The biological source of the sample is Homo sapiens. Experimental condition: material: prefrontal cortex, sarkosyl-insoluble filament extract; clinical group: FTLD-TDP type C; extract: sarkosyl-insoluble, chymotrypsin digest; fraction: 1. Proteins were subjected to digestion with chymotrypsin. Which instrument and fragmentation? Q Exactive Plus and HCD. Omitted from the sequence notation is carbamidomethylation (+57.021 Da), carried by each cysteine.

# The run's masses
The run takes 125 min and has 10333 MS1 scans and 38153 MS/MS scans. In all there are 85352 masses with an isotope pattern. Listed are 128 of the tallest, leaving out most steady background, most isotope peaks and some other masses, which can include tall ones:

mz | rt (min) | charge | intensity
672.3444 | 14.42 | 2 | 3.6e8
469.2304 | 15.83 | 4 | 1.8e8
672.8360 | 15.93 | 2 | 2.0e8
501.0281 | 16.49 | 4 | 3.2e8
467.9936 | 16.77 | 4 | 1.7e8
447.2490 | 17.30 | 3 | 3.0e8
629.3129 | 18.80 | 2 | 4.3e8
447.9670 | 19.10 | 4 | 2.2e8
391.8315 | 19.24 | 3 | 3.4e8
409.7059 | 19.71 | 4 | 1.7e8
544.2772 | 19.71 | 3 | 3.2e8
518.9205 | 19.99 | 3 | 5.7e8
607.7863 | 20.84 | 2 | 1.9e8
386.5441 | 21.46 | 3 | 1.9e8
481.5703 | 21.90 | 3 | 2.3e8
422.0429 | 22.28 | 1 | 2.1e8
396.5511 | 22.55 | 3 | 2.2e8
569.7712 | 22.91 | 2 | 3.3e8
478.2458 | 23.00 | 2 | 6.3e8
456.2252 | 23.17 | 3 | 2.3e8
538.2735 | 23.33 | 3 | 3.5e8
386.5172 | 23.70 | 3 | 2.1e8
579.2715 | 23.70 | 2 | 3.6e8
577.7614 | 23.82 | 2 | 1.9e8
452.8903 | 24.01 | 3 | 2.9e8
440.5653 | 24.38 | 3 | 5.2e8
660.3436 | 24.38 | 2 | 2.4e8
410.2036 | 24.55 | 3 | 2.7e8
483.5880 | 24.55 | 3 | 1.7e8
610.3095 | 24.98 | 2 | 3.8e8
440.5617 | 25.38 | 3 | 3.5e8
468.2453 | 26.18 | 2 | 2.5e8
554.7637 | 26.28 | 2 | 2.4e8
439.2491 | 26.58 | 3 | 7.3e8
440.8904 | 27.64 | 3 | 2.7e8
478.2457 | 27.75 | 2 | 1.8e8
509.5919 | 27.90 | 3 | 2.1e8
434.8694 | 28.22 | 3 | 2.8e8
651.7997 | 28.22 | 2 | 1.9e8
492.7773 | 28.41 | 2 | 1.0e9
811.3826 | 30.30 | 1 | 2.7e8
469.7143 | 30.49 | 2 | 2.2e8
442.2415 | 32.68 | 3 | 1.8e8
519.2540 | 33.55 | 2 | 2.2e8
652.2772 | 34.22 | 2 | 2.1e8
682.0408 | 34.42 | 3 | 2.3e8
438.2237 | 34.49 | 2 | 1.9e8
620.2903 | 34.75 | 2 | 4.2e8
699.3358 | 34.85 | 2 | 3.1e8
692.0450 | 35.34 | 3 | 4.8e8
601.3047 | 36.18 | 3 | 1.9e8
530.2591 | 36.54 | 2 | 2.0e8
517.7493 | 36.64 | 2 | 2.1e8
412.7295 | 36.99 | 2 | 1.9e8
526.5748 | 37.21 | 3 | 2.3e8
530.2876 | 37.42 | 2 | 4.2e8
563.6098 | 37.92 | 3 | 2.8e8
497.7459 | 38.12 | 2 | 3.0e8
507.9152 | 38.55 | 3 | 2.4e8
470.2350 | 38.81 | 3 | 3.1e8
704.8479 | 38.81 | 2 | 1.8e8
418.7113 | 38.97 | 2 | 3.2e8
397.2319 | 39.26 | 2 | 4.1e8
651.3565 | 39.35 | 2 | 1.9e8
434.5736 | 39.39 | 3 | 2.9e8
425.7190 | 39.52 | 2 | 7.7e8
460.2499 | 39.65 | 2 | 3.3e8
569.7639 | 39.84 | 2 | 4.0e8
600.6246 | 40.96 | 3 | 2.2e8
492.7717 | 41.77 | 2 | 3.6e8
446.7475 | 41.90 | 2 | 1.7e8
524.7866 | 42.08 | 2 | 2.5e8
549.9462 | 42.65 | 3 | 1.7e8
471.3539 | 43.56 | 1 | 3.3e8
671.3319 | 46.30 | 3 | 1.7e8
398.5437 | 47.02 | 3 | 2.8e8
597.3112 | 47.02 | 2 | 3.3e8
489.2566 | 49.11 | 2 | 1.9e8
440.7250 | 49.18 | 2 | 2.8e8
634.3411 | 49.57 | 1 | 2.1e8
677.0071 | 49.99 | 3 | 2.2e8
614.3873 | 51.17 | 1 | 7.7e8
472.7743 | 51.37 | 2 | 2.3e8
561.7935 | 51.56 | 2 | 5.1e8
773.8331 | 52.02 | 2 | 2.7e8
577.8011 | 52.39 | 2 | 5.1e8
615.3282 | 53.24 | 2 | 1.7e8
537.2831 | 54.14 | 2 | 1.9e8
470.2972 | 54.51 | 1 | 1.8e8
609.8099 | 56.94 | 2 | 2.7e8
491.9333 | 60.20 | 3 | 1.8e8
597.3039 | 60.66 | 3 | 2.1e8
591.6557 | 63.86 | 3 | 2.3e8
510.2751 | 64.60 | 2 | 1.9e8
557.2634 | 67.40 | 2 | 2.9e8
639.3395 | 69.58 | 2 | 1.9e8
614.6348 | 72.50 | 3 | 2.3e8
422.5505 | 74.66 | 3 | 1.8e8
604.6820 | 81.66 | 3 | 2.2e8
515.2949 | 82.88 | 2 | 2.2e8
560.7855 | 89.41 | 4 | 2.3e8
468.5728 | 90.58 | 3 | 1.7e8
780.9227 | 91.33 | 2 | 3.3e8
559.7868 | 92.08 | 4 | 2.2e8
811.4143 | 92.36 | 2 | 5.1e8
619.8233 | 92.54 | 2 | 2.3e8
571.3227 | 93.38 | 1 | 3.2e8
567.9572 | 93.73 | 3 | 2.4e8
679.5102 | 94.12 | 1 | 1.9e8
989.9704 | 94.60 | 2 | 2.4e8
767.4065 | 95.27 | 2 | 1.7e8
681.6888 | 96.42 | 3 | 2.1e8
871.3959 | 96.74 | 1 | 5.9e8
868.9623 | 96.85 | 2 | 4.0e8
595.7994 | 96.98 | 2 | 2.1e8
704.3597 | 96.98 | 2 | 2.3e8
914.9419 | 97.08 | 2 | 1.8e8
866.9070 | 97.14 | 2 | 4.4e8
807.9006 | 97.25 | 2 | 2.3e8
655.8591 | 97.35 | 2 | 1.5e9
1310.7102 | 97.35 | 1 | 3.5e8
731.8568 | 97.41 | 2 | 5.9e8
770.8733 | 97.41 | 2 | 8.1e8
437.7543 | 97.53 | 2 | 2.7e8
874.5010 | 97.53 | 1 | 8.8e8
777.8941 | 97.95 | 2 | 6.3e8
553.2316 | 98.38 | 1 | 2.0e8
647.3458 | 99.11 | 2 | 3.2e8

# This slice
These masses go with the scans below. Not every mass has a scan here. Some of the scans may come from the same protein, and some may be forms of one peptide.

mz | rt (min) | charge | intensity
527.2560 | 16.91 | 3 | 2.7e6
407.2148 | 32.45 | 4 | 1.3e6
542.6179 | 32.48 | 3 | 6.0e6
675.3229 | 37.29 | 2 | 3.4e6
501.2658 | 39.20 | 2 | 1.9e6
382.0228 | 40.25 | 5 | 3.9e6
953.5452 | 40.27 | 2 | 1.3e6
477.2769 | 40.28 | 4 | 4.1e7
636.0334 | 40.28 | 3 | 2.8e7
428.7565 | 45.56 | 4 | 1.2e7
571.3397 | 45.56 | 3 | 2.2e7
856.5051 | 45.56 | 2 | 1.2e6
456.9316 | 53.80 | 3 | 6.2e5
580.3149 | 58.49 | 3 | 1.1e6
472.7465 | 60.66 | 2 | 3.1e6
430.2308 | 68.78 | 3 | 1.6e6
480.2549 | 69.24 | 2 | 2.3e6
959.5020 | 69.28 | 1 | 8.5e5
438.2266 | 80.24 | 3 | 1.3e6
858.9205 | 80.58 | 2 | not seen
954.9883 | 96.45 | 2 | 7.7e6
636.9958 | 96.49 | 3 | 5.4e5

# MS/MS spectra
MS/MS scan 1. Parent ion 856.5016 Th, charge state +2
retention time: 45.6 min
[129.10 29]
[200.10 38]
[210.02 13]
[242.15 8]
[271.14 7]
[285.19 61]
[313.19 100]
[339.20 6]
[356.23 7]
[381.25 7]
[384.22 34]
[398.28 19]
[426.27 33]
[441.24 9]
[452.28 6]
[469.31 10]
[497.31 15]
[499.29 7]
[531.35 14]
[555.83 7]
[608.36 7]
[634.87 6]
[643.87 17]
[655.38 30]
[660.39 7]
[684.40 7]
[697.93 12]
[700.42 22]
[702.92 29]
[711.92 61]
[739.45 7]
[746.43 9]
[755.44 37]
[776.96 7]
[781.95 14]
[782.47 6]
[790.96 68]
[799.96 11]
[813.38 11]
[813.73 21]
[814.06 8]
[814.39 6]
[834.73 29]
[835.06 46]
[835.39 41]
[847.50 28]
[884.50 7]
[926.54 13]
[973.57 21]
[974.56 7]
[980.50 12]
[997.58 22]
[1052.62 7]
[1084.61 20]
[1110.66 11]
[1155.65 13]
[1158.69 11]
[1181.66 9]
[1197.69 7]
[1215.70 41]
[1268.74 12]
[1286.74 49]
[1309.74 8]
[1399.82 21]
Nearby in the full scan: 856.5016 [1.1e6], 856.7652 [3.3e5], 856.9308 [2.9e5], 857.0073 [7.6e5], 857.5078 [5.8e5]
Interpreted peaks:
531.35,y5
660.39,y6
973.57,y10
1158.69,y12
1215.70,y13
608.36,y13^2+
1286.74,y14
643.87,y14^2+
1399.82,y15
700.42,y15^2+
200.10,b3
313.19,b4
426.27,b5
497.31,b6
739.45,b9
1052.62,b13
1181.66,b14
655.38,b15^2+
711.92,b16^2+
755.44,b17^2+
790.96,b18^2+
1197.69,y13-18
1268.74,y14-18
634.87,y14-18^2+
702.92,b16-18^2+
746.43,b17-18^2+
781.95,b18-18^2+
285.19,a4
398.28,a5
469.31,a6
847.50,precursor-18^2+
242.15,internal GAI
ID: AGAIIAGGKGGAKEKISAL (prob. 99%)
Source protein: Succinate--CoA ligase [ADP/GDP-forming] subunit alpha, mitochondrial (SUCLG1, P53597)

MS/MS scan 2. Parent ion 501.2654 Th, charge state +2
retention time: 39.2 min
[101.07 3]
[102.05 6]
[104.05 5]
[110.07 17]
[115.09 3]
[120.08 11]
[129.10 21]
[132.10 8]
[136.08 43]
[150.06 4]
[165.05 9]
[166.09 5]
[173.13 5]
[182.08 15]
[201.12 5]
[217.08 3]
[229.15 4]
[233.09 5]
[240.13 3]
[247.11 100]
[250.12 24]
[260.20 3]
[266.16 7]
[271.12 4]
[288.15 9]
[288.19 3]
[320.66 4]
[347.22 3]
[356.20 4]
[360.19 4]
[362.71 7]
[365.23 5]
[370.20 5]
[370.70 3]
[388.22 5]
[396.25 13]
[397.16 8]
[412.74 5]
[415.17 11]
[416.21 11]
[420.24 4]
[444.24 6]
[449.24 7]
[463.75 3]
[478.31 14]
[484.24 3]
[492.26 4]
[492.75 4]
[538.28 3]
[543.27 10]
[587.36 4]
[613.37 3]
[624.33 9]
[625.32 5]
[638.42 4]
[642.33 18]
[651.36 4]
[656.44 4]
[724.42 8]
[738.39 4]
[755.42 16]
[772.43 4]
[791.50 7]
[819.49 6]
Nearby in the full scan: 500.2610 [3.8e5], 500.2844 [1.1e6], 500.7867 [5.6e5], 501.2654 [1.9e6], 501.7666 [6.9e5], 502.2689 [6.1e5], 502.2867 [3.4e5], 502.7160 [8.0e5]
Interpreted peaks:
150.06,y1
247.11,y2
360.19,y3
587.36,y5
724.42,y6
362.71,y6^2+
415.17,b3
543.27,b4
642.33,b5
755.42,b6
397.16,b3-18
624.33,b5-18
738.39,b6-17
250.12,a2
492.26,precursor-18^2+
492.75,precursor-17^2+
266.16,internal HK
365.23,internal HKV
478.31,internal HKVL
104.05,imm M
110.07,imm H
136.08,imm Y
ID: NYHKVLPM (prob. 99%)
Source protein: Ornithine aminotransferase, mitochondrial (OAT, P04181)

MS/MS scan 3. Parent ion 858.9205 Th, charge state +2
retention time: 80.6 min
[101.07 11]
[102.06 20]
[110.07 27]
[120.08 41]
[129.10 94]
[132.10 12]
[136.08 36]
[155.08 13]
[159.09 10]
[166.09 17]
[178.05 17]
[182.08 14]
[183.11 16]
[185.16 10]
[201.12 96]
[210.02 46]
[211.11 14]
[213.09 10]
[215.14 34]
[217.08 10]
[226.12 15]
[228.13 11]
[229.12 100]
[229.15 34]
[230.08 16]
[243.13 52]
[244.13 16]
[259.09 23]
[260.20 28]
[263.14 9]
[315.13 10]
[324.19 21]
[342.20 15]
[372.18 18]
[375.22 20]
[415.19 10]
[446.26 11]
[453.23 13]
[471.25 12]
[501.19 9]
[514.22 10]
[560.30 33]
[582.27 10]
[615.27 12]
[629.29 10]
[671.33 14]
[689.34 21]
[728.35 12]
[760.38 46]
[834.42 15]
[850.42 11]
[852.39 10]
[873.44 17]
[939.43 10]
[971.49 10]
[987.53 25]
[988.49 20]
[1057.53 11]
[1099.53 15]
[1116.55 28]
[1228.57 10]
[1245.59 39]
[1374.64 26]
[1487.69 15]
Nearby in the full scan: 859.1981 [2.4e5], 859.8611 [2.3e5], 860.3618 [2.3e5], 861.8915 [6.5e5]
Interpreted peaks:
132.10,y1
260.20,y2
375.22,y3
446.26,y4
560.30,y5
689.34,y6
760.38,y7
1116.55,y10
1245.59,y11
1374.64,y12
229.12,b2
342.20,b3
471.25,b4
1099.53,y10-17
1228.57,y11-17
211.11,b2-18
324.19,b3-18
453.23,b4-18
582.27,b5-18
939.43,b8-17
102.06,a1
201.12,a2
215.14,internal LE-28
228.13,internal NL
243.13,internal LE
244.13,internal DK
259.09,internal EE
315.13,internal AEN
372.18,internal LEE
ID: EVLEEENLAENADKL via the M+1 peak (prob. 99%)
Source protein: Ornithine aminotransferase, mitochondrial (OAT, P04181)

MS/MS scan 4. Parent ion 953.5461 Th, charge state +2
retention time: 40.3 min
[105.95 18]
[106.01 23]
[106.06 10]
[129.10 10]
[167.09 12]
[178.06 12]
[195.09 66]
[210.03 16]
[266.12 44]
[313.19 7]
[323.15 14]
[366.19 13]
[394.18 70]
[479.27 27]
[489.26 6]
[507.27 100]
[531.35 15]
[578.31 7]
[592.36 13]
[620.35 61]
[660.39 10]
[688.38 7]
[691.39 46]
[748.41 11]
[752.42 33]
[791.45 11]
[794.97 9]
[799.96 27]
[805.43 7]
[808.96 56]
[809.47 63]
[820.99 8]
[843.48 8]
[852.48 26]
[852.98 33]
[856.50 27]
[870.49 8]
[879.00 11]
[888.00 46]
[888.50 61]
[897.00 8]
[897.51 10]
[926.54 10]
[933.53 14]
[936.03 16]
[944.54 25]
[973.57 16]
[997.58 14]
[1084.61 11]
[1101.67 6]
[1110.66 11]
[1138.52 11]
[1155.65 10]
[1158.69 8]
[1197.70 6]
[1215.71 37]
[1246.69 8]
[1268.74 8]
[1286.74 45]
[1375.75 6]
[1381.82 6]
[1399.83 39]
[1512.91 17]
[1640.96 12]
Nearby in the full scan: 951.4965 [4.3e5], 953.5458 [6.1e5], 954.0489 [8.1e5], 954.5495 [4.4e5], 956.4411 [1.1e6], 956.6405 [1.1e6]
Against scan 1, the neutral mass is about 194.09 Da heavier. Recurring here: scan 1's y5, y6, y10, y12, y13, y14 and y15. Moved by the same mass: scan 1's b3 to 394.18 (b5 here), b4 to 507.27 (b6 here), b5 to 620.35 (b7 here), b6 to 691.39 (b8 here), b9 to 933.53 (b11 here).
Interpreted peaks:
531.35,y5
660.39,y6
973.57,y10
1101.67,y11
1158.69,y12
1215.71,y13
1286.74,y14
1399.83,y15
1512.91,y16
1640.96,y18
820.99,y18^2+
856.50,y19^2+
195.09,b2
266.12,b3
323.15,b4
394.18,b5
507.27,b6
620.35,b7
691.39,b8
748.41,b9
805.43,b10
933.53,b11
1246.69,b15
1375.75,b16
688.38,b16^2+
752.42,b17^2+
808.96,b18^2+
852.48,b19^2+
888.00,b20^2+
1197.70,y13-18
1268.74,y14-18
1381.82,y15-18
489.26,b6-18
799.96,b18-18^2+
843.48,b19-18^2+
879.00,b20-18^2+
167.09,a2
366.19,a5
479.27,a6
592.36,a7
944.54,precursor-18^2+
313.19,internal AGAI
809.47,b18^2+ isotope
852.98,b19^2+ isotope
888.50,b20^2+ isotope
ID: GHAGAIIAGGKGGAKEKISAL (prob. 99%)
Source protein: Succinate--CoA ligase [ADP/GDP-forming] subunit alpha, mitochondrial (SUCLG1, P53597)

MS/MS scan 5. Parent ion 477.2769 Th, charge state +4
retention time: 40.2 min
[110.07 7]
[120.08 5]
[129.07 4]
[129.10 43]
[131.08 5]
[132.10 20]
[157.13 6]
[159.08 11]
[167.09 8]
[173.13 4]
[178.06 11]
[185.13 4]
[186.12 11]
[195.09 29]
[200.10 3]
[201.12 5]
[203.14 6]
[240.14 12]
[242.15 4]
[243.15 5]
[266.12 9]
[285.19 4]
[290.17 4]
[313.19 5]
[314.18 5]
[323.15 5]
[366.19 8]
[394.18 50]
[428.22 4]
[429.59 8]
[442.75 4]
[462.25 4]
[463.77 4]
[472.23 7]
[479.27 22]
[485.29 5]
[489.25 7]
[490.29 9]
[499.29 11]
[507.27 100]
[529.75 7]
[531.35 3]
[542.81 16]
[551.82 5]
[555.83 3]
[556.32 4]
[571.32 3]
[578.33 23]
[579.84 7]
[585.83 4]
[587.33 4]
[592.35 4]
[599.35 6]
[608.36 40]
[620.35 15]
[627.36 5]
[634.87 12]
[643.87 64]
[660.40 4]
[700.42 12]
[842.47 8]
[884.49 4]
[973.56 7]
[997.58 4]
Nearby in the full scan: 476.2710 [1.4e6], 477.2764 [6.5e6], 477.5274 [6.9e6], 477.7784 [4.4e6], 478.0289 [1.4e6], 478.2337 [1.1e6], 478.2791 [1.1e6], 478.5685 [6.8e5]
The same neutral mass as scan 4, in a different charge state and at about the same time. Shared peaks include scan 4's b3, b4, b5, b6, b7, y5, y6 and y10.
Interpreted peaks:
132.10,y1
203.14,y2
290.17,y3
531.35,y5
660.40,y6
973.56,y10
579.84,y12^2+
608.36,y13^2+
643.87,y14^2+
429.59,y14^3+
700.42,y15^2+
195.09,b2
266.12,b3
323.15,b4
394.18,b5
507.27,b6
620.35,b7
185.13,y2-18
599.35,y13-18^2+
634.87,y14-18^2+
489.25,b6-18
167.09,a2
366.19,a5
479.27,a6
129.07,internal AG
131.08,internal SA-28
159.08,internal SA
173.13,internal IS-28
186.12,internal GK
200.10,internal AGA
201.12,internal IS
242.15,internal GAI
243.15,internal GGK
313.19,internal AGAI
314.18,internal AGGK
110.07,imm H
ID: GHAGAIIAGGKGGAKEKISAL (prob. 99%)
Source protein: Succinate--CoA ligase [ADP/GDP-forming] subunit alpha, mitochondrial (SUCLG1, P53597)

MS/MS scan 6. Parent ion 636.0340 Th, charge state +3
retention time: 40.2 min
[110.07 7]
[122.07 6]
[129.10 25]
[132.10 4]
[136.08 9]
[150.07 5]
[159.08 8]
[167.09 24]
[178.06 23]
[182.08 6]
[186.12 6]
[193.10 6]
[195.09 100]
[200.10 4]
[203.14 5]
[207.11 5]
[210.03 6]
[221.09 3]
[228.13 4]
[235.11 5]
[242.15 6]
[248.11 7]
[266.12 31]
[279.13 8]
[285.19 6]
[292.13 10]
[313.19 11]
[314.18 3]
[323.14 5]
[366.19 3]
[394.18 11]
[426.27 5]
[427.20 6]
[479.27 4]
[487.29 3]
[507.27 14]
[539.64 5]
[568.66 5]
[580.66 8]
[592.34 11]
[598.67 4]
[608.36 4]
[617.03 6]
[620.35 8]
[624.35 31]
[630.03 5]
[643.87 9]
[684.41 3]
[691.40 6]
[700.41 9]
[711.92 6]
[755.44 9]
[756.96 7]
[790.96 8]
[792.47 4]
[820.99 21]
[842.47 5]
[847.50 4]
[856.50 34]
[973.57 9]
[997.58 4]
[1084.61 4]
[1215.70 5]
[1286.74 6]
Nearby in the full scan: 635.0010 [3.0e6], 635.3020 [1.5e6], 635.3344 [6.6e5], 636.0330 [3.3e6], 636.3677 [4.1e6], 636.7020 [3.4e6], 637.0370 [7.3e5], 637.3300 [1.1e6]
Same neutral mass as scan 5, in a different charge state and at about the same time. Recurring here: that scan's b5, b6, b7, y1, y2, y10, y14^2+ and y15^2+.
Interpreted peaks:
132.10,y1
203.14,y2
973.57,y10
487.29,y10^2+
1215.70,y13
1286.74,y14
643.87,y14^2+
700.41,y15^2+
756.96,y16^2+
792.47,y17^2+
820.99,y18^2+
856.50,y19^2+
617.03,y20^3+
195.09,b2
266.12,b3
323.14,b4
394.18,b5
507.27,b6
620.35,b7
847.50,y19-18^2+
248.11,b3-18
167.09,a2
366.19,a5
479.27,a6
630.03,precursor-18^3+
159.08,internal SA
186.12,internal GK
200.10,internal AGA
242.15,internal GAI
313.19,internal AGAI
314.18,internal AGGK
110.07,imm H
ID: GHAGAIIAGGKGGAKEKISAL (prob. 99%)
Source protein: Succinate--CoA ligase [ADP/GDP-forming] subunit alpha, mitochondrial (SUCLG1, P53597)

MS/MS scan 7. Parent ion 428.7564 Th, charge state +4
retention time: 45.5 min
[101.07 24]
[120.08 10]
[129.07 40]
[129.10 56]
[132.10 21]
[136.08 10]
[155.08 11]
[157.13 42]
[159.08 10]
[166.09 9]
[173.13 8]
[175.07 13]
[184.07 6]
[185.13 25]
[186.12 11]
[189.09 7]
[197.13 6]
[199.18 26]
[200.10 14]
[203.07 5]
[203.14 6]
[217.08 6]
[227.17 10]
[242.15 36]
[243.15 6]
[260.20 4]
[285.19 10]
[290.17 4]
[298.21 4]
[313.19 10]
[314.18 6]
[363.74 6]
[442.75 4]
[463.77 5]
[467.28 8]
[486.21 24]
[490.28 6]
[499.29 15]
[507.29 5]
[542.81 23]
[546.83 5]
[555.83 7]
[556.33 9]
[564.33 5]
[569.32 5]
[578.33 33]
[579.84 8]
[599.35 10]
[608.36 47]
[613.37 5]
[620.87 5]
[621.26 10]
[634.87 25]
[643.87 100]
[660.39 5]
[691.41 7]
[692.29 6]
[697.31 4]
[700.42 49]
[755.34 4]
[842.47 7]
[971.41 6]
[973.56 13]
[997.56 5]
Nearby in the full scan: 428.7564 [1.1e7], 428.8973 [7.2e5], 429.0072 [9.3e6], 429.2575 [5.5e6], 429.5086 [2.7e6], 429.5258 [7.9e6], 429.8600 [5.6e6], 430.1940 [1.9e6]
Same neutral mass as scan 1, in a different charge state and at about the same time. Shared peaks include scan 1's b3, b4, y6, y10, y13^2+, y14^2+ and y15^2+.
Interpreted peaks:
132.10,y1
203.14,y2
290.17,y3
660.39,y6
973.56,y10
579.84,y12^2+
608.36,y13^2+
643.87,y14^2+
700.42,y15^2+
467.28,y15^3+
129.07,b2
200.10,b3
313.19,b4
185.13,y2-18
599.35,y13-18^2+
634.87,y14-18^2+
691.41,y15-18^2+
101.07,a2
285.19,a4
159.08,internal SA
186.12,internal GK
199.18,internal II-28
227.17,internal II
242.15,internal GAI
243.15,internal GGK
298.21,internal AII
314.18,internal AGGK
ID: AGAIIAGGKGGAKEKISAL (prob. 99%)
Source protein: Succinate--CoA ligase [ADP/GDP-forming] subunit alpha, mitochondrial (SUCLG1, P53597)

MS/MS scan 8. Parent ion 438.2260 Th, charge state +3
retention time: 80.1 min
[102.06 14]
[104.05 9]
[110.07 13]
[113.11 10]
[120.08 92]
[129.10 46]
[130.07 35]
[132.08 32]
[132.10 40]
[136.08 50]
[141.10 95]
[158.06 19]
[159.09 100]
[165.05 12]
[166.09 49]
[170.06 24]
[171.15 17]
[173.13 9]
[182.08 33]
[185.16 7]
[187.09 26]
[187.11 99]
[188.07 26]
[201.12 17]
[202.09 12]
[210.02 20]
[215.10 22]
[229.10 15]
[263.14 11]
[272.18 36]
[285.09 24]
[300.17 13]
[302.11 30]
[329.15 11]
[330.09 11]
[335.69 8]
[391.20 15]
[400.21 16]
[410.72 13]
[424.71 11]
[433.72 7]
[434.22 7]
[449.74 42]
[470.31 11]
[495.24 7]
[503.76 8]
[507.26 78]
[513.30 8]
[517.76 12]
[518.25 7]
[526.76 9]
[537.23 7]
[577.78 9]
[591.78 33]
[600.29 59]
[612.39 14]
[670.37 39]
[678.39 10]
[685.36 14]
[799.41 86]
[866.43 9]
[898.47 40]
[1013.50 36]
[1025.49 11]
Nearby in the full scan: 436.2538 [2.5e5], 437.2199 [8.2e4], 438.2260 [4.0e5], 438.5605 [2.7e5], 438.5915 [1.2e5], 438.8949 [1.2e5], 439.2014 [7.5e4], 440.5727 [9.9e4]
Interpreted peaks:
166.09,y1
329.15,y2
670.37,y5
335.69,y5^2+
799.41,y6
400.21,y6^2+
898.47,y7
449.74,y7^2+
1013.50,y8
507.26,y8^2+
600.29,y9^2+
300.17,b2
391.20,y6-18^2+
591.78,y9-17^2+
272.18,a2
187.11,internal DV-28
215.10,internal DV
302.11,internal WD
102.06,imm E
120.08,imm F
136.08,imm Y
159.09,imm W
ID: LWDVEGRKYF (prob. 99%)
Source protein: Ornithine aminotransferase, mitochondrial (OAT, P04181)

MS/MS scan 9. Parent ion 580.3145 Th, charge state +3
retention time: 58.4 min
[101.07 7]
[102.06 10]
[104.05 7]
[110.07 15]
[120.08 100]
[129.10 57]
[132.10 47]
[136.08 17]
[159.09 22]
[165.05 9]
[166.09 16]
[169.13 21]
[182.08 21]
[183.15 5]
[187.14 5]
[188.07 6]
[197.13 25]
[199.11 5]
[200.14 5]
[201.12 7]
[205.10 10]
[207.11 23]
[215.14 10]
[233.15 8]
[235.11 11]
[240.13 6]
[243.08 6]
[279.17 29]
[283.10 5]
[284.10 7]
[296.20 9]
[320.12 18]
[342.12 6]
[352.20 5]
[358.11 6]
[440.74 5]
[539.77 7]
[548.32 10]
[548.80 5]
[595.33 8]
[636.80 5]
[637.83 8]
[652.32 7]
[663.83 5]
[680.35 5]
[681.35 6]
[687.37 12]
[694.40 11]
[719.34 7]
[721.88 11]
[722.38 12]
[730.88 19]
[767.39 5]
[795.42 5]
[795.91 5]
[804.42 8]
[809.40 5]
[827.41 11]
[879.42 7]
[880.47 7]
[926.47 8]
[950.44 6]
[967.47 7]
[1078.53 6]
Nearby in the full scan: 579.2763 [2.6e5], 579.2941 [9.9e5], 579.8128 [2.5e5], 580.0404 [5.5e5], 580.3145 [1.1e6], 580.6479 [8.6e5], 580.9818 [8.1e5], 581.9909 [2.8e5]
Interpreted peaks:
132.10,y1
279.17,y2
652.32,b6
950.44,b9
1078.53,b10
539.77,b10^2+
637.83,b12^2+
687.37,b13^2+
730.88,b14^2+
804.42,b15^2+
240.13,b2-17
120.08,b2-18^2+
721.88,b14-18^2+
795.42,b15-18^2+
795.91,b15-17^2+
296.20,internal PVV
101.07,imm Q
110.07,imm H
722.38,b14-18^2+ isotope
ID: KQHNSGPNSKPVVSFI (prob. 90%)
Source protein: Succinate--CoA ligase [ADP/GDP-forming] subunit alpha, mitochondrial (SUCLG1, P53597)

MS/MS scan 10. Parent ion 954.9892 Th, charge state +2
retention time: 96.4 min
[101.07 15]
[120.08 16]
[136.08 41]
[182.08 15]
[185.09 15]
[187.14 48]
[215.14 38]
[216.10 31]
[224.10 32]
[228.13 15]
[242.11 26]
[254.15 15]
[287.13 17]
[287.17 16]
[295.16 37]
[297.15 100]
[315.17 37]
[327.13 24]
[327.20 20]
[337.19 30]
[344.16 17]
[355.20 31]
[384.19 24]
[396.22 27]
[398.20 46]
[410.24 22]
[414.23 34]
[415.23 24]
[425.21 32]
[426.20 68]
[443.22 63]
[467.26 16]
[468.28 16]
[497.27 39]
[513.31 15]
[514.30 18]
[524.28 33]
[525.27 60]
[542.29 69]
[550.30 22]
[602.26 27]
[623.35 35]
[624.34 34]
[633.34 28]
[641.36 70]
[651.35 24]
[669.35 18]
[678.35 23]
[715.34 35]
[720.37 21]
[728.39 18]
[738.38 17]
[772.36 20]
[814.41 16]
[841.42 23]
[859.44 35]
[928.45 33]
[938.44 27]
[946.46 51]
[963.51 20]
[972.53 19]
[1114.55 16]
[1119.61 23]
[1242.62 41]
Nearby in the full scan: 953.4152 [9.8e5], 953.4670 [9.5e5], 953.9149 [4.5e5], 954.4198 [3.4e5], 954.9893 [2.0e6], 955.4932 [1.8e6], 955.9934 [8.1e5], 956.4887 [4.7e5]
Interpreted peaks:
182.08,y1
295.16,y2
963.51,y9
216.10,b2
287.13,b3
344.16,b4
443.22,b5
542.29,b6
641.36,b7
728.39,b8
859.44,b9
946.46,b10
1114.55,b12
1242.62,b13
327.13,b4-17
425.21,b5-18
426.20,b5-17
524.28,b6-18
525.27,b6-17
623.35,b7-18
624.34,b7-17
841.42,b9-18
928.45,b10-18
101.07,a1
415.23,a5
514.30,a6
185.09,internal SP
187.14,internal TI-28
215.14,internal TI
228.13,internal AGV
297.15,internal PAQ
315.17,internal SAGV
327.20,internal AGVV
384.19,internal SPAQ
410.24,internal PAQL
467.26,internal PAQLG
136.08,imm Y
ID: QSAGVVVSMSPAQLGTTIY (prob. 99%)
Source protein: Succinate--CoA ligase [ADP/GDP-forming] subunit alpha, mitochondrial (SUCLG1, P53597)

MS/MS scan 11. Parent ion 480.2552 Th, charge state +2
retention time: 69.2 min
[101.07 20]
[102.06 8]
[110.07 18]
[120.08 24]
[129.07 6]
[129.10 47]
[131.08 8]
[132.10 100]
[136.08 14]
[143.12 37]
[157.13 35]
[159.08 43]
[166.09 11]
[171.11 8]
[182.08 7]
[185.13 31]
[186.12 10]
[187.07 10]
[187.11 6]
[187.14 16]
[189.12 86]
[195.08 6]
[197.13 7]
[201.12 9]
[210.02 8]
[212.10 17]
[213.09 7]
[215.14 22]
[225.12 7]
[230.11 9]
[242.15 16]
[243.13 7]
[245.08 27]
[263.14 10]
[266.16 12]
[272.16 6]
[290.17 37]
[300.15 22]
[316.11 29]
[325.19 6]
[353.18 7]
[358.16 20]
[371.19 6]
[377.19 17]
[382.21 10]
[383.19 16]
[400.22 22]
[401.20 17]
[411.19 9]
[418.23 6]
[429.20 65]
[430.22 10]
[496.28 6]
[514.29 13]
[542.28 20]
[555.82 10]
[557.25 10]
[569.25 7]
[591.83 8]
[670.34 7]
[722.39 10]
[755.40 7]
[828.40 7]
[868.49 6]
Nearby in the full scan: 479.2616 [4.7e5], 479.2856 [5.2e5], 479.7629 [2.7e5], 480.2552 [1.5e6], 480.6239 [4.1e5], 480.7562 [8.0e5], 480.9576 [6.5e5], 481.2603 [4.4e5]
Interpreted peaks:
132.10,y1
189.12,y2
290.17,y3
418.23,y4
185.13,b2
300.15,b3
429.20,b4
542.28,b5
670.34,b6
828.40,b8
171.11,y2-18
400.22,y4-18
401.20,y4-17
514.29,y5-17
411.19,b4-18
157.13,a2
272.16,a3
131.08,internal TG-28
159.08,internal TG
187.07,internal AD
212.10,internal QT-18
215.14,internal EI-28
225.12,internal EI-18
230.11,internal QT
242.15,internal IQ
243.13,internal EI
245.08,internal DE
316.11,internal ADE
353.18,internal EIQ-18
358.16,internal DEI
371.19,internal EIQ
101.07,imm Q
102.06,imm E
ID: IADEIQTGL (prob. 99%)
Source protein: Ornithine aminotransferase, mitochondrial (OAT, P04181)

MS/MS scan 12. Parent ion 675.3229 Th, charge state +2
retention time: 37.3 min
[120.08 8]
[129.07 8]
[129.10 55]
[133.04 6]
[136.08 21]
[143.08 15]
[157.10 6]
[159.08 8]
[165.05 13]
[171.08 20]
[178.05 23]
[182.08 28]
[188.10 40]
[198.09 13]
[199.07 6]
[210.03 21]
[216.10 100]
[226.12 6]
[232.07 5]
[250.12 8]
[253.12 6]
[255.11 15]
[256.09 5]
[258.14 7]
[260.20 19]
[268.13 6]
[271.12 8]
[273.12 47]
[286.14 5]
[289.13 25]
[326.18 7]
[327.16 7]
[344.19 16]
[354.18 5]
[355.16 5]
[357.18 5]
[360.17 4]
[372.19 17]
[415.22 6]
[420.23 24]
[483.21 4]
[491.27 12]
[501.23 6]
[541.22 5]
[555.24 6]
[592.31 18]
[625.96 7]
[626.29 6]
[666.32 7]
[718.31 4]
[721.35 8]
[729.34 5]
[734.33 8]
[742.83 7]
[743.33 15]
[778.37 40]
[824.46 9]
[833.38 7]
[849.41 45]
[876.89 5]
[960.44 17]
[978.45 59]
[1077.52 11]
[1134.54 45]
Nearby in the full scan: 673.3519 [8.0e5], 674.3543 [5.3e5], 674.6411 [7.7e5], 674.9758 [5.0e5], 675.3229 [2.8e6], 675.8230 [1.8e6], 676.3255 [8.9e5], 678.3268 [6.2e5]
Interpreted peaks:
260.20,y2
420.23,y3
491.27,y4
592.31,y5
721.35,y6
778.37,y7
849.41,y8
978.45,y9
1077.52,y10
1134.54,y11
216.10,b2
273.12,b3
372.19,b4
501.23,b5
960.44,y9-18
198.09,b2-18
199.07,b2-17
255.11,b3-18
256.09,b3-17
354.18,b4-18
355.16,b4-17
483.21,b5-18
555.24,b6-17
188.10,a2
344.19,a4
666.32,precursor-18^2+
129.07,internal AG
129.10,internal GV-28
157.10,internal GV
159.08,internal TG
232.07,internal AC
258.14,internal TGV
268.13,internal GVE-18
286.14,internal GVE
289.13,internal CK
357.18,internal GVEA
360.17,internal ACK
133.04,imm C(cam)
ID: NTGVEAGETACKL (prob. 99%)
Source protein: Ornithine aminotransferase, mitochondrial (OAT, P04181)

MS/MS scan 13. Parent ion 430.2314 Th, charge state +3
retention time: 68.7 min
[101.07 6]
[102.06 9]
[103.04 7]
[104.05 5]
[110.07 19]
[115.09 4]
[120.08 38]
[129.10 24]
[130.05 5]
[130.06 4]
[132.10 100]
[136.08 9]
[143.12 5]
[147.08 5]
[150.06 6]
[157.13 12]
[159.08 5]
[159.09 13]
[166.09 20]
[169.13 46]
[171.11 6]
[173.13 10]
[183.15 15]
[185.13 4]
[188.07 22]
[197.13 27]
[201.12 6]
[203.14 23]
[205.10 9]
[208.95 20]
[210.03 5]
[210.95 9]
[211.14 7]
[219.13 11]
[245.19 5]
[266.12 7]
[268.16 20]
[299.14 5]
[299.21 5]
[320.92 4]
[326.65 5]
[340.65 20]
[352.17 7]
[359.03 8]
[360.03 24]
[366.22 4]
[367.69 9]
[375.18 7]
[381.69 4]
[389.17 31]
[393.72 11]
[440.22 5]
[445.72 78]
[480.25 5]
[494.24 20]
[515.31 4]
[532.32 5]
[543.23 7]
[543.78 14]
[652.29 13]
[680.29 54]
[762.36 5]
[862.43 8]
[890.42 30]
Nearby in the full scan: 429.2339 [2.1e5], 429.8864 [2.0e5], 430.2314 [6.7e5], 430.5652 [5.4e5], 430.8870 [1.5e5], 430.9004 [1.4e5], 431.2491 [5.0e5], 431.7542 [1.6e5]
Interpreted peaks:
132.10,y1
203.14,y2
266.12,b3
543.23,b5
680.29,b6
340.65,b6^2+
389.17,b7^2+
890.42,b8
445.72,b8^2+
494.24,b9^2+
543.78,b10^2+
185.13,y2-18
101.07,a2
652.29,a6
862.43,a8
143.12,internal VA-28
169.13,internal PV-28
171.11,internal VA
183.15,internal PL-28
197.13,internal PV
211.14,internal PL
268.16,internal PVA
110.07,imm H
136.08,imm Y
ID: GAHNYHPLPVAL (prob. 99%)
Source protein: Ornithine aminotransferase, mitochondrial (OAT, P04181)

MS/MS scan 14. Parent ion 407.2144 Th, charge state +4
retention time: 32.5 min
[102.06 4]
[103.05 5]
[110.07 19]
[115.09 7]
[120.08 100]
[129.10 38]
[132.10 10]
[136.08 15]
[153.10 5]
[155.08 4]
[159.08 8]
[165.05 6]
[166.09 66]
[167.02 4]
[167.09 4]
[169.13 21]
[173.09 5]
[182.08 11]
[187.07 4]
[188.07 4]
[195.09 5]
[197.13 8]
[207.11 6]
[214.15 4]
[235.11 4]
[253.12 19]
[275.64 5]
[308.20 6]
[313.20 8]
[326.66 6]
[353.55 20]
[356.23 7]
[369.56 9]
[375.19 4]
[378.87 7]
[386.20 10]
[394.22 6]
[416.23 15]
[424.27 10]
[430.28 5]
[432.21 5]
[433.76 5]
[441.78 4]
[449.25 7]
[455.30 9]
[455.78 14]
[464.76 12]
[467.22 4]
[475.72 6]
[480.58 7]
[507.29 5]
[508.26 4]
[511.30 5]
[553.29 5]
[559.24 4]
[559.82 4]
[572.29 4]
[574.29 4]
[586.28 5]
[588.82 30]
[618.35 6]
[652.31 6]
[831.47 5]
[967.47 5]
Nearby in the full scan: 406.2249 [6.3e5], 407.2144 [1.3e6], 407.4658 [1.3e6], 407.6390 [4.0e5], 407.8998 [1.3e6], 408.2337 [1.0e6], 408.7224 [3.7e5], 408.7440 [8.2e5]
Interpreted peaks:
166.09,y1
253.12,y2
394.22,b3
508.26,b4
652.31,b6
326.66,b6^2+
375.19,b7^2+
432.21,b8^2+
475.72,b9^2+
235.11,y2-18
120.08,b2-18^2+
467.22,b9-17^2+
110.07,imm H
ID: KQHNSGPNSKPVVSF (prob. 99%)
Source protein: Succinate--CoA ligase [ADP/GDP-forming] subunit alpha, mitochondrial (SUCLG1, P53597)

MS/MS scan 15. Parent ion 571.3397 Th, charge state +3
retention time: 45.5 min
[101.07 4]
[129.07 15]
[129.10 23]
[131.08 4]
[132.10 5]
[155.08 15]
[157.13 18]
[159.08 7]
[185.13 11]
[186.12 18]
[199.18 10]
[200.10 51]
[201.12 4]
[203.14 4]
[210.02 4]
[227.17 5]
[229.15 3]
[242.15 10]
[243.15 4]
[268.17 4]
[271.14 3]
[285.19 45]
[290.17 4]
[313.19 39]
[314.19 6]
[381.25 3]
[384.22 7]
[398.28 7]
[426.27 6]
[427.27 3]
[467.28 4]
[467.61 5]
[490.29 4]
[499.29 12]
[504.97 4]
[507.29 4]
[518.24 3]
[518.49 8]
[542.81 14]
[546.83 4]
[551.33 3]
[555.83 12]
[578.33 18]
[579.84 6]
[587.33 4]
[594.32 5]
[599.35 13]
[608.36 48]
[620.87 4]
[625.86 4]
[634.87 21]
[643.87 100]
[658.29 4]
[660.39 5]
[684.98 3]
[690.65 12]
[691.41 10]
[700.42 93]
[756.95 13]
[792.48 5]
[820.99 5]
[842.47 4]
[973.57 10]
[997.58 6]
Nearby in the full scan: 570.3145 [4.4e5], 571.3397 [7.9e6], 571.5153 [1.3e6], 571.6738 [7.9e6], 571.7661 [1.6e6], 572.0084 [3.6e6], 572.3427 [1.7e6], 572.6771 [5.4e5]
The same neutral mass as scan 7, at another charge and at about the same time. Shared peaks include scan 7's y2, y3, y6, y10, y12^2+, y13^2+, y14^2+ and y15^2+.
Interpreted peaks:
132.10,y1
203.14,y2
290.17,y3
660.39,y6
973.57,y10
551.33,y11^2+
579.84,y12^2+
608.36,y13^2+
643.87,y14^2+
700.42,y15^2+
756.95,y16^2+
504.97,y16^3+
792.48,y17^2+
820.99,y18^2+
129.07,b2
200.10,b3
313.19,b4
426.27,b5
185.13,y2-18
599.35,y13-18^2+
634.87,y14-18^2+
691.41,y15-18^2+
101.07,a2
285.19,a4
398.28,a5
131.08,internal SA-28
159.08,internal SA
186.12,internal GK
199.18,internal II-28
201.12,internal IS
227.17,internal II
242.15,internal GAI
243.15,internal GGK
ID: AGAIIAGGKGGAKEKISAL (prob. 99%)
Source protein: Succinate--CoA ligase [ADP/GDP-forming] subunit alpha, mitochondrial (SUCLG1, P53597)

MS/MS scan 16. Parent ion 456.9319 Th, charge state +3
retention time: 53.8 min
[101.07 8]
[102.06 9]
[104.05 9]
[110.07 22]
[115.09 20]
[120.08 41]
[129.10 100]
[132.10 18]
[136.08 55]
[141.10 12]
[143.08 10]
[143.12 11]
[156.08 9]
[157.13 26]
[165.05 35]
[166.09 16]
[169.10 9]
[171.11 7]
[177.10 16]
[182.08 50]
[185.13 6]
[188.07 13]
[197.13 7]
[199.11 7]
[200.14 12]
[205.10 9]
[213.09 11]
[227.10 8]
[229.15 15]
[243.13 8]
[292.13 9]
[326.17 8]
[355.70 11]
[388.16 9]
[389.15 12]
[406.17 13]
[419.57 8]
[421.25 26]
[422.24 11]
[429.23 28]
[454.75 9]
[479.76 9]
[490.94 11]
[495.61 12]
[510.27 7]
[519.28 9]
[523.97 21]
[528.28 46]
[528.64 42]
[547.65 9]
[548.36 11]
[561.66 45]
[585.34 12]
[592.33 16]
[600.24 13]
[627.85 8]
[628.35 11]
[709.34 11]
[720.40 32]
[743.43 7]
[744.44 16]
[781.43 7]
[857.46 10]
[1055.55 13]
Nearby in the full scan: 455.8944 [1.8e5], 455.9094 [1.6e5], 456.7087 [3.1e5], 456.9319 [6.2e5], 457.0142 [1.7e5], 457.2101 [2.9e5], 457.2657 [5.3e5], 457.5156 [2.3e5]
Interpreted peaks:
166.09,y1
548.36,y4
720.40,y6
857.46,y7
429.23,y7^2+
479.76,y8^2+
1055.55,y9
528.28,y9^2+
592.33,y10^2+
627.85,y11^2+
185.13,b2
519.28,y9-18^2+
197.13,b4-17^2+
157.13,a2
110.07,imm H
120.08,imm F
628.35,y11^2+ isotope
ID: LAKPTHGDIIRF via the M+1 peak (prob. 99%)
Source protein: Ornithine aminotransferase, mitochondrial (OAT, P04181)

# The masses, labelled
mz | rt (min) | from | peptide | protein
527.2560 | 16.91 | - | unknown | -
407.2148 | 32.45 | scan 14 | KQHNSGPNSKPVVSF | SUCLG1
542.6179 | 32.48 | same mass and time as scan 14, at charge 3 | KQHNSGPNSKPVVSF | SUCLG1
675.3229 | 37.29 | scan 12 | NTGVEAGETACKL | OAT
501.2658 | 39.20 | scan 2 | NYHKVLPM | OAT
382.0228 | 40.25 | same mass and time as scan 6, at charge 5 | GHAGAIIAGGKGGAKEKISAL | SUCLG1
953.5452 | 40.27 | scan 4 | GHAGAIIAGGKGGAKEKISAL | SUCLG1
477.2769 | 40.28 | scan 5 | GHAGAIIAGGKGGAKEKISAL | SUCLG1
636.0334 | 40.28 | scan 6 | GHAGAIIAGGKGGAKEKISAL | SUCLG1
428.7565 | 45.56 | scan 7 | AGAIIAGGKGGAKEKISAL | SUCLG1
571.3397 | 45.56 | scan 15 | AGAIIAGGKGGAKEKISAL | SUCLG1
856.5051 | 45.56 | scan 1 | AGAIIAGGKGGAKEKISAL | SUCLG1
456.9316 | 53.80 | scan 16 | LAKPTHGDIIRF via the M+1 peak | OAT
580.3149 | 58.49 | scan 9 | KQHNSGPNSKPVVSFI | SUCLG1
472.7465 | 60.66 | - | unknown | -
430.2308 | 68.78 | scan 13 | GAHNYHPLPVAL | OAT
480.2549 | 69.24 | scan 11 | IADEIQTGL | OAT
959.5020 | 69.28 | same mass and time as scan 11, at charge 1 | IADEIQTGL | OAT
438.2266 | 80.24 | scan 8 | LWDVEGRKYF | OAT
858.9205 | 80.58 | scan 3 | EVLEEENLAENADKL via the M+1 peak | OAT
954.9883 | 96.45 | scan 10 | QSAGVVVSMSPAQLGTTIY | SUCLG1
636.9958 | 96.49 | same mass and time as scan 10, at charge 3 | QSAGVVVSMSPAQLGTTIY | SUCLG1

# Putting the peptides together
- Scans 1, 4, 5, 6, 7, 9, 10, 14 and 15: 5 peptides of Succinate--CoA ligase [ADP/GDP-forming] subunit alpha, mitochondrial (SUCLG1, P53597). These scans cover residues 271-286 and 298-337 of its 346 residues.
- Scans 2, 3, 8, 11, 12, 13 and 16: 7 peptides of Ornithine aminotransferase, mitochondrial (OAT, P04181). These scans cover residues 51-62, 70-79, 132-152, 261-269, 338-352 and 403-414 of its 439 residues.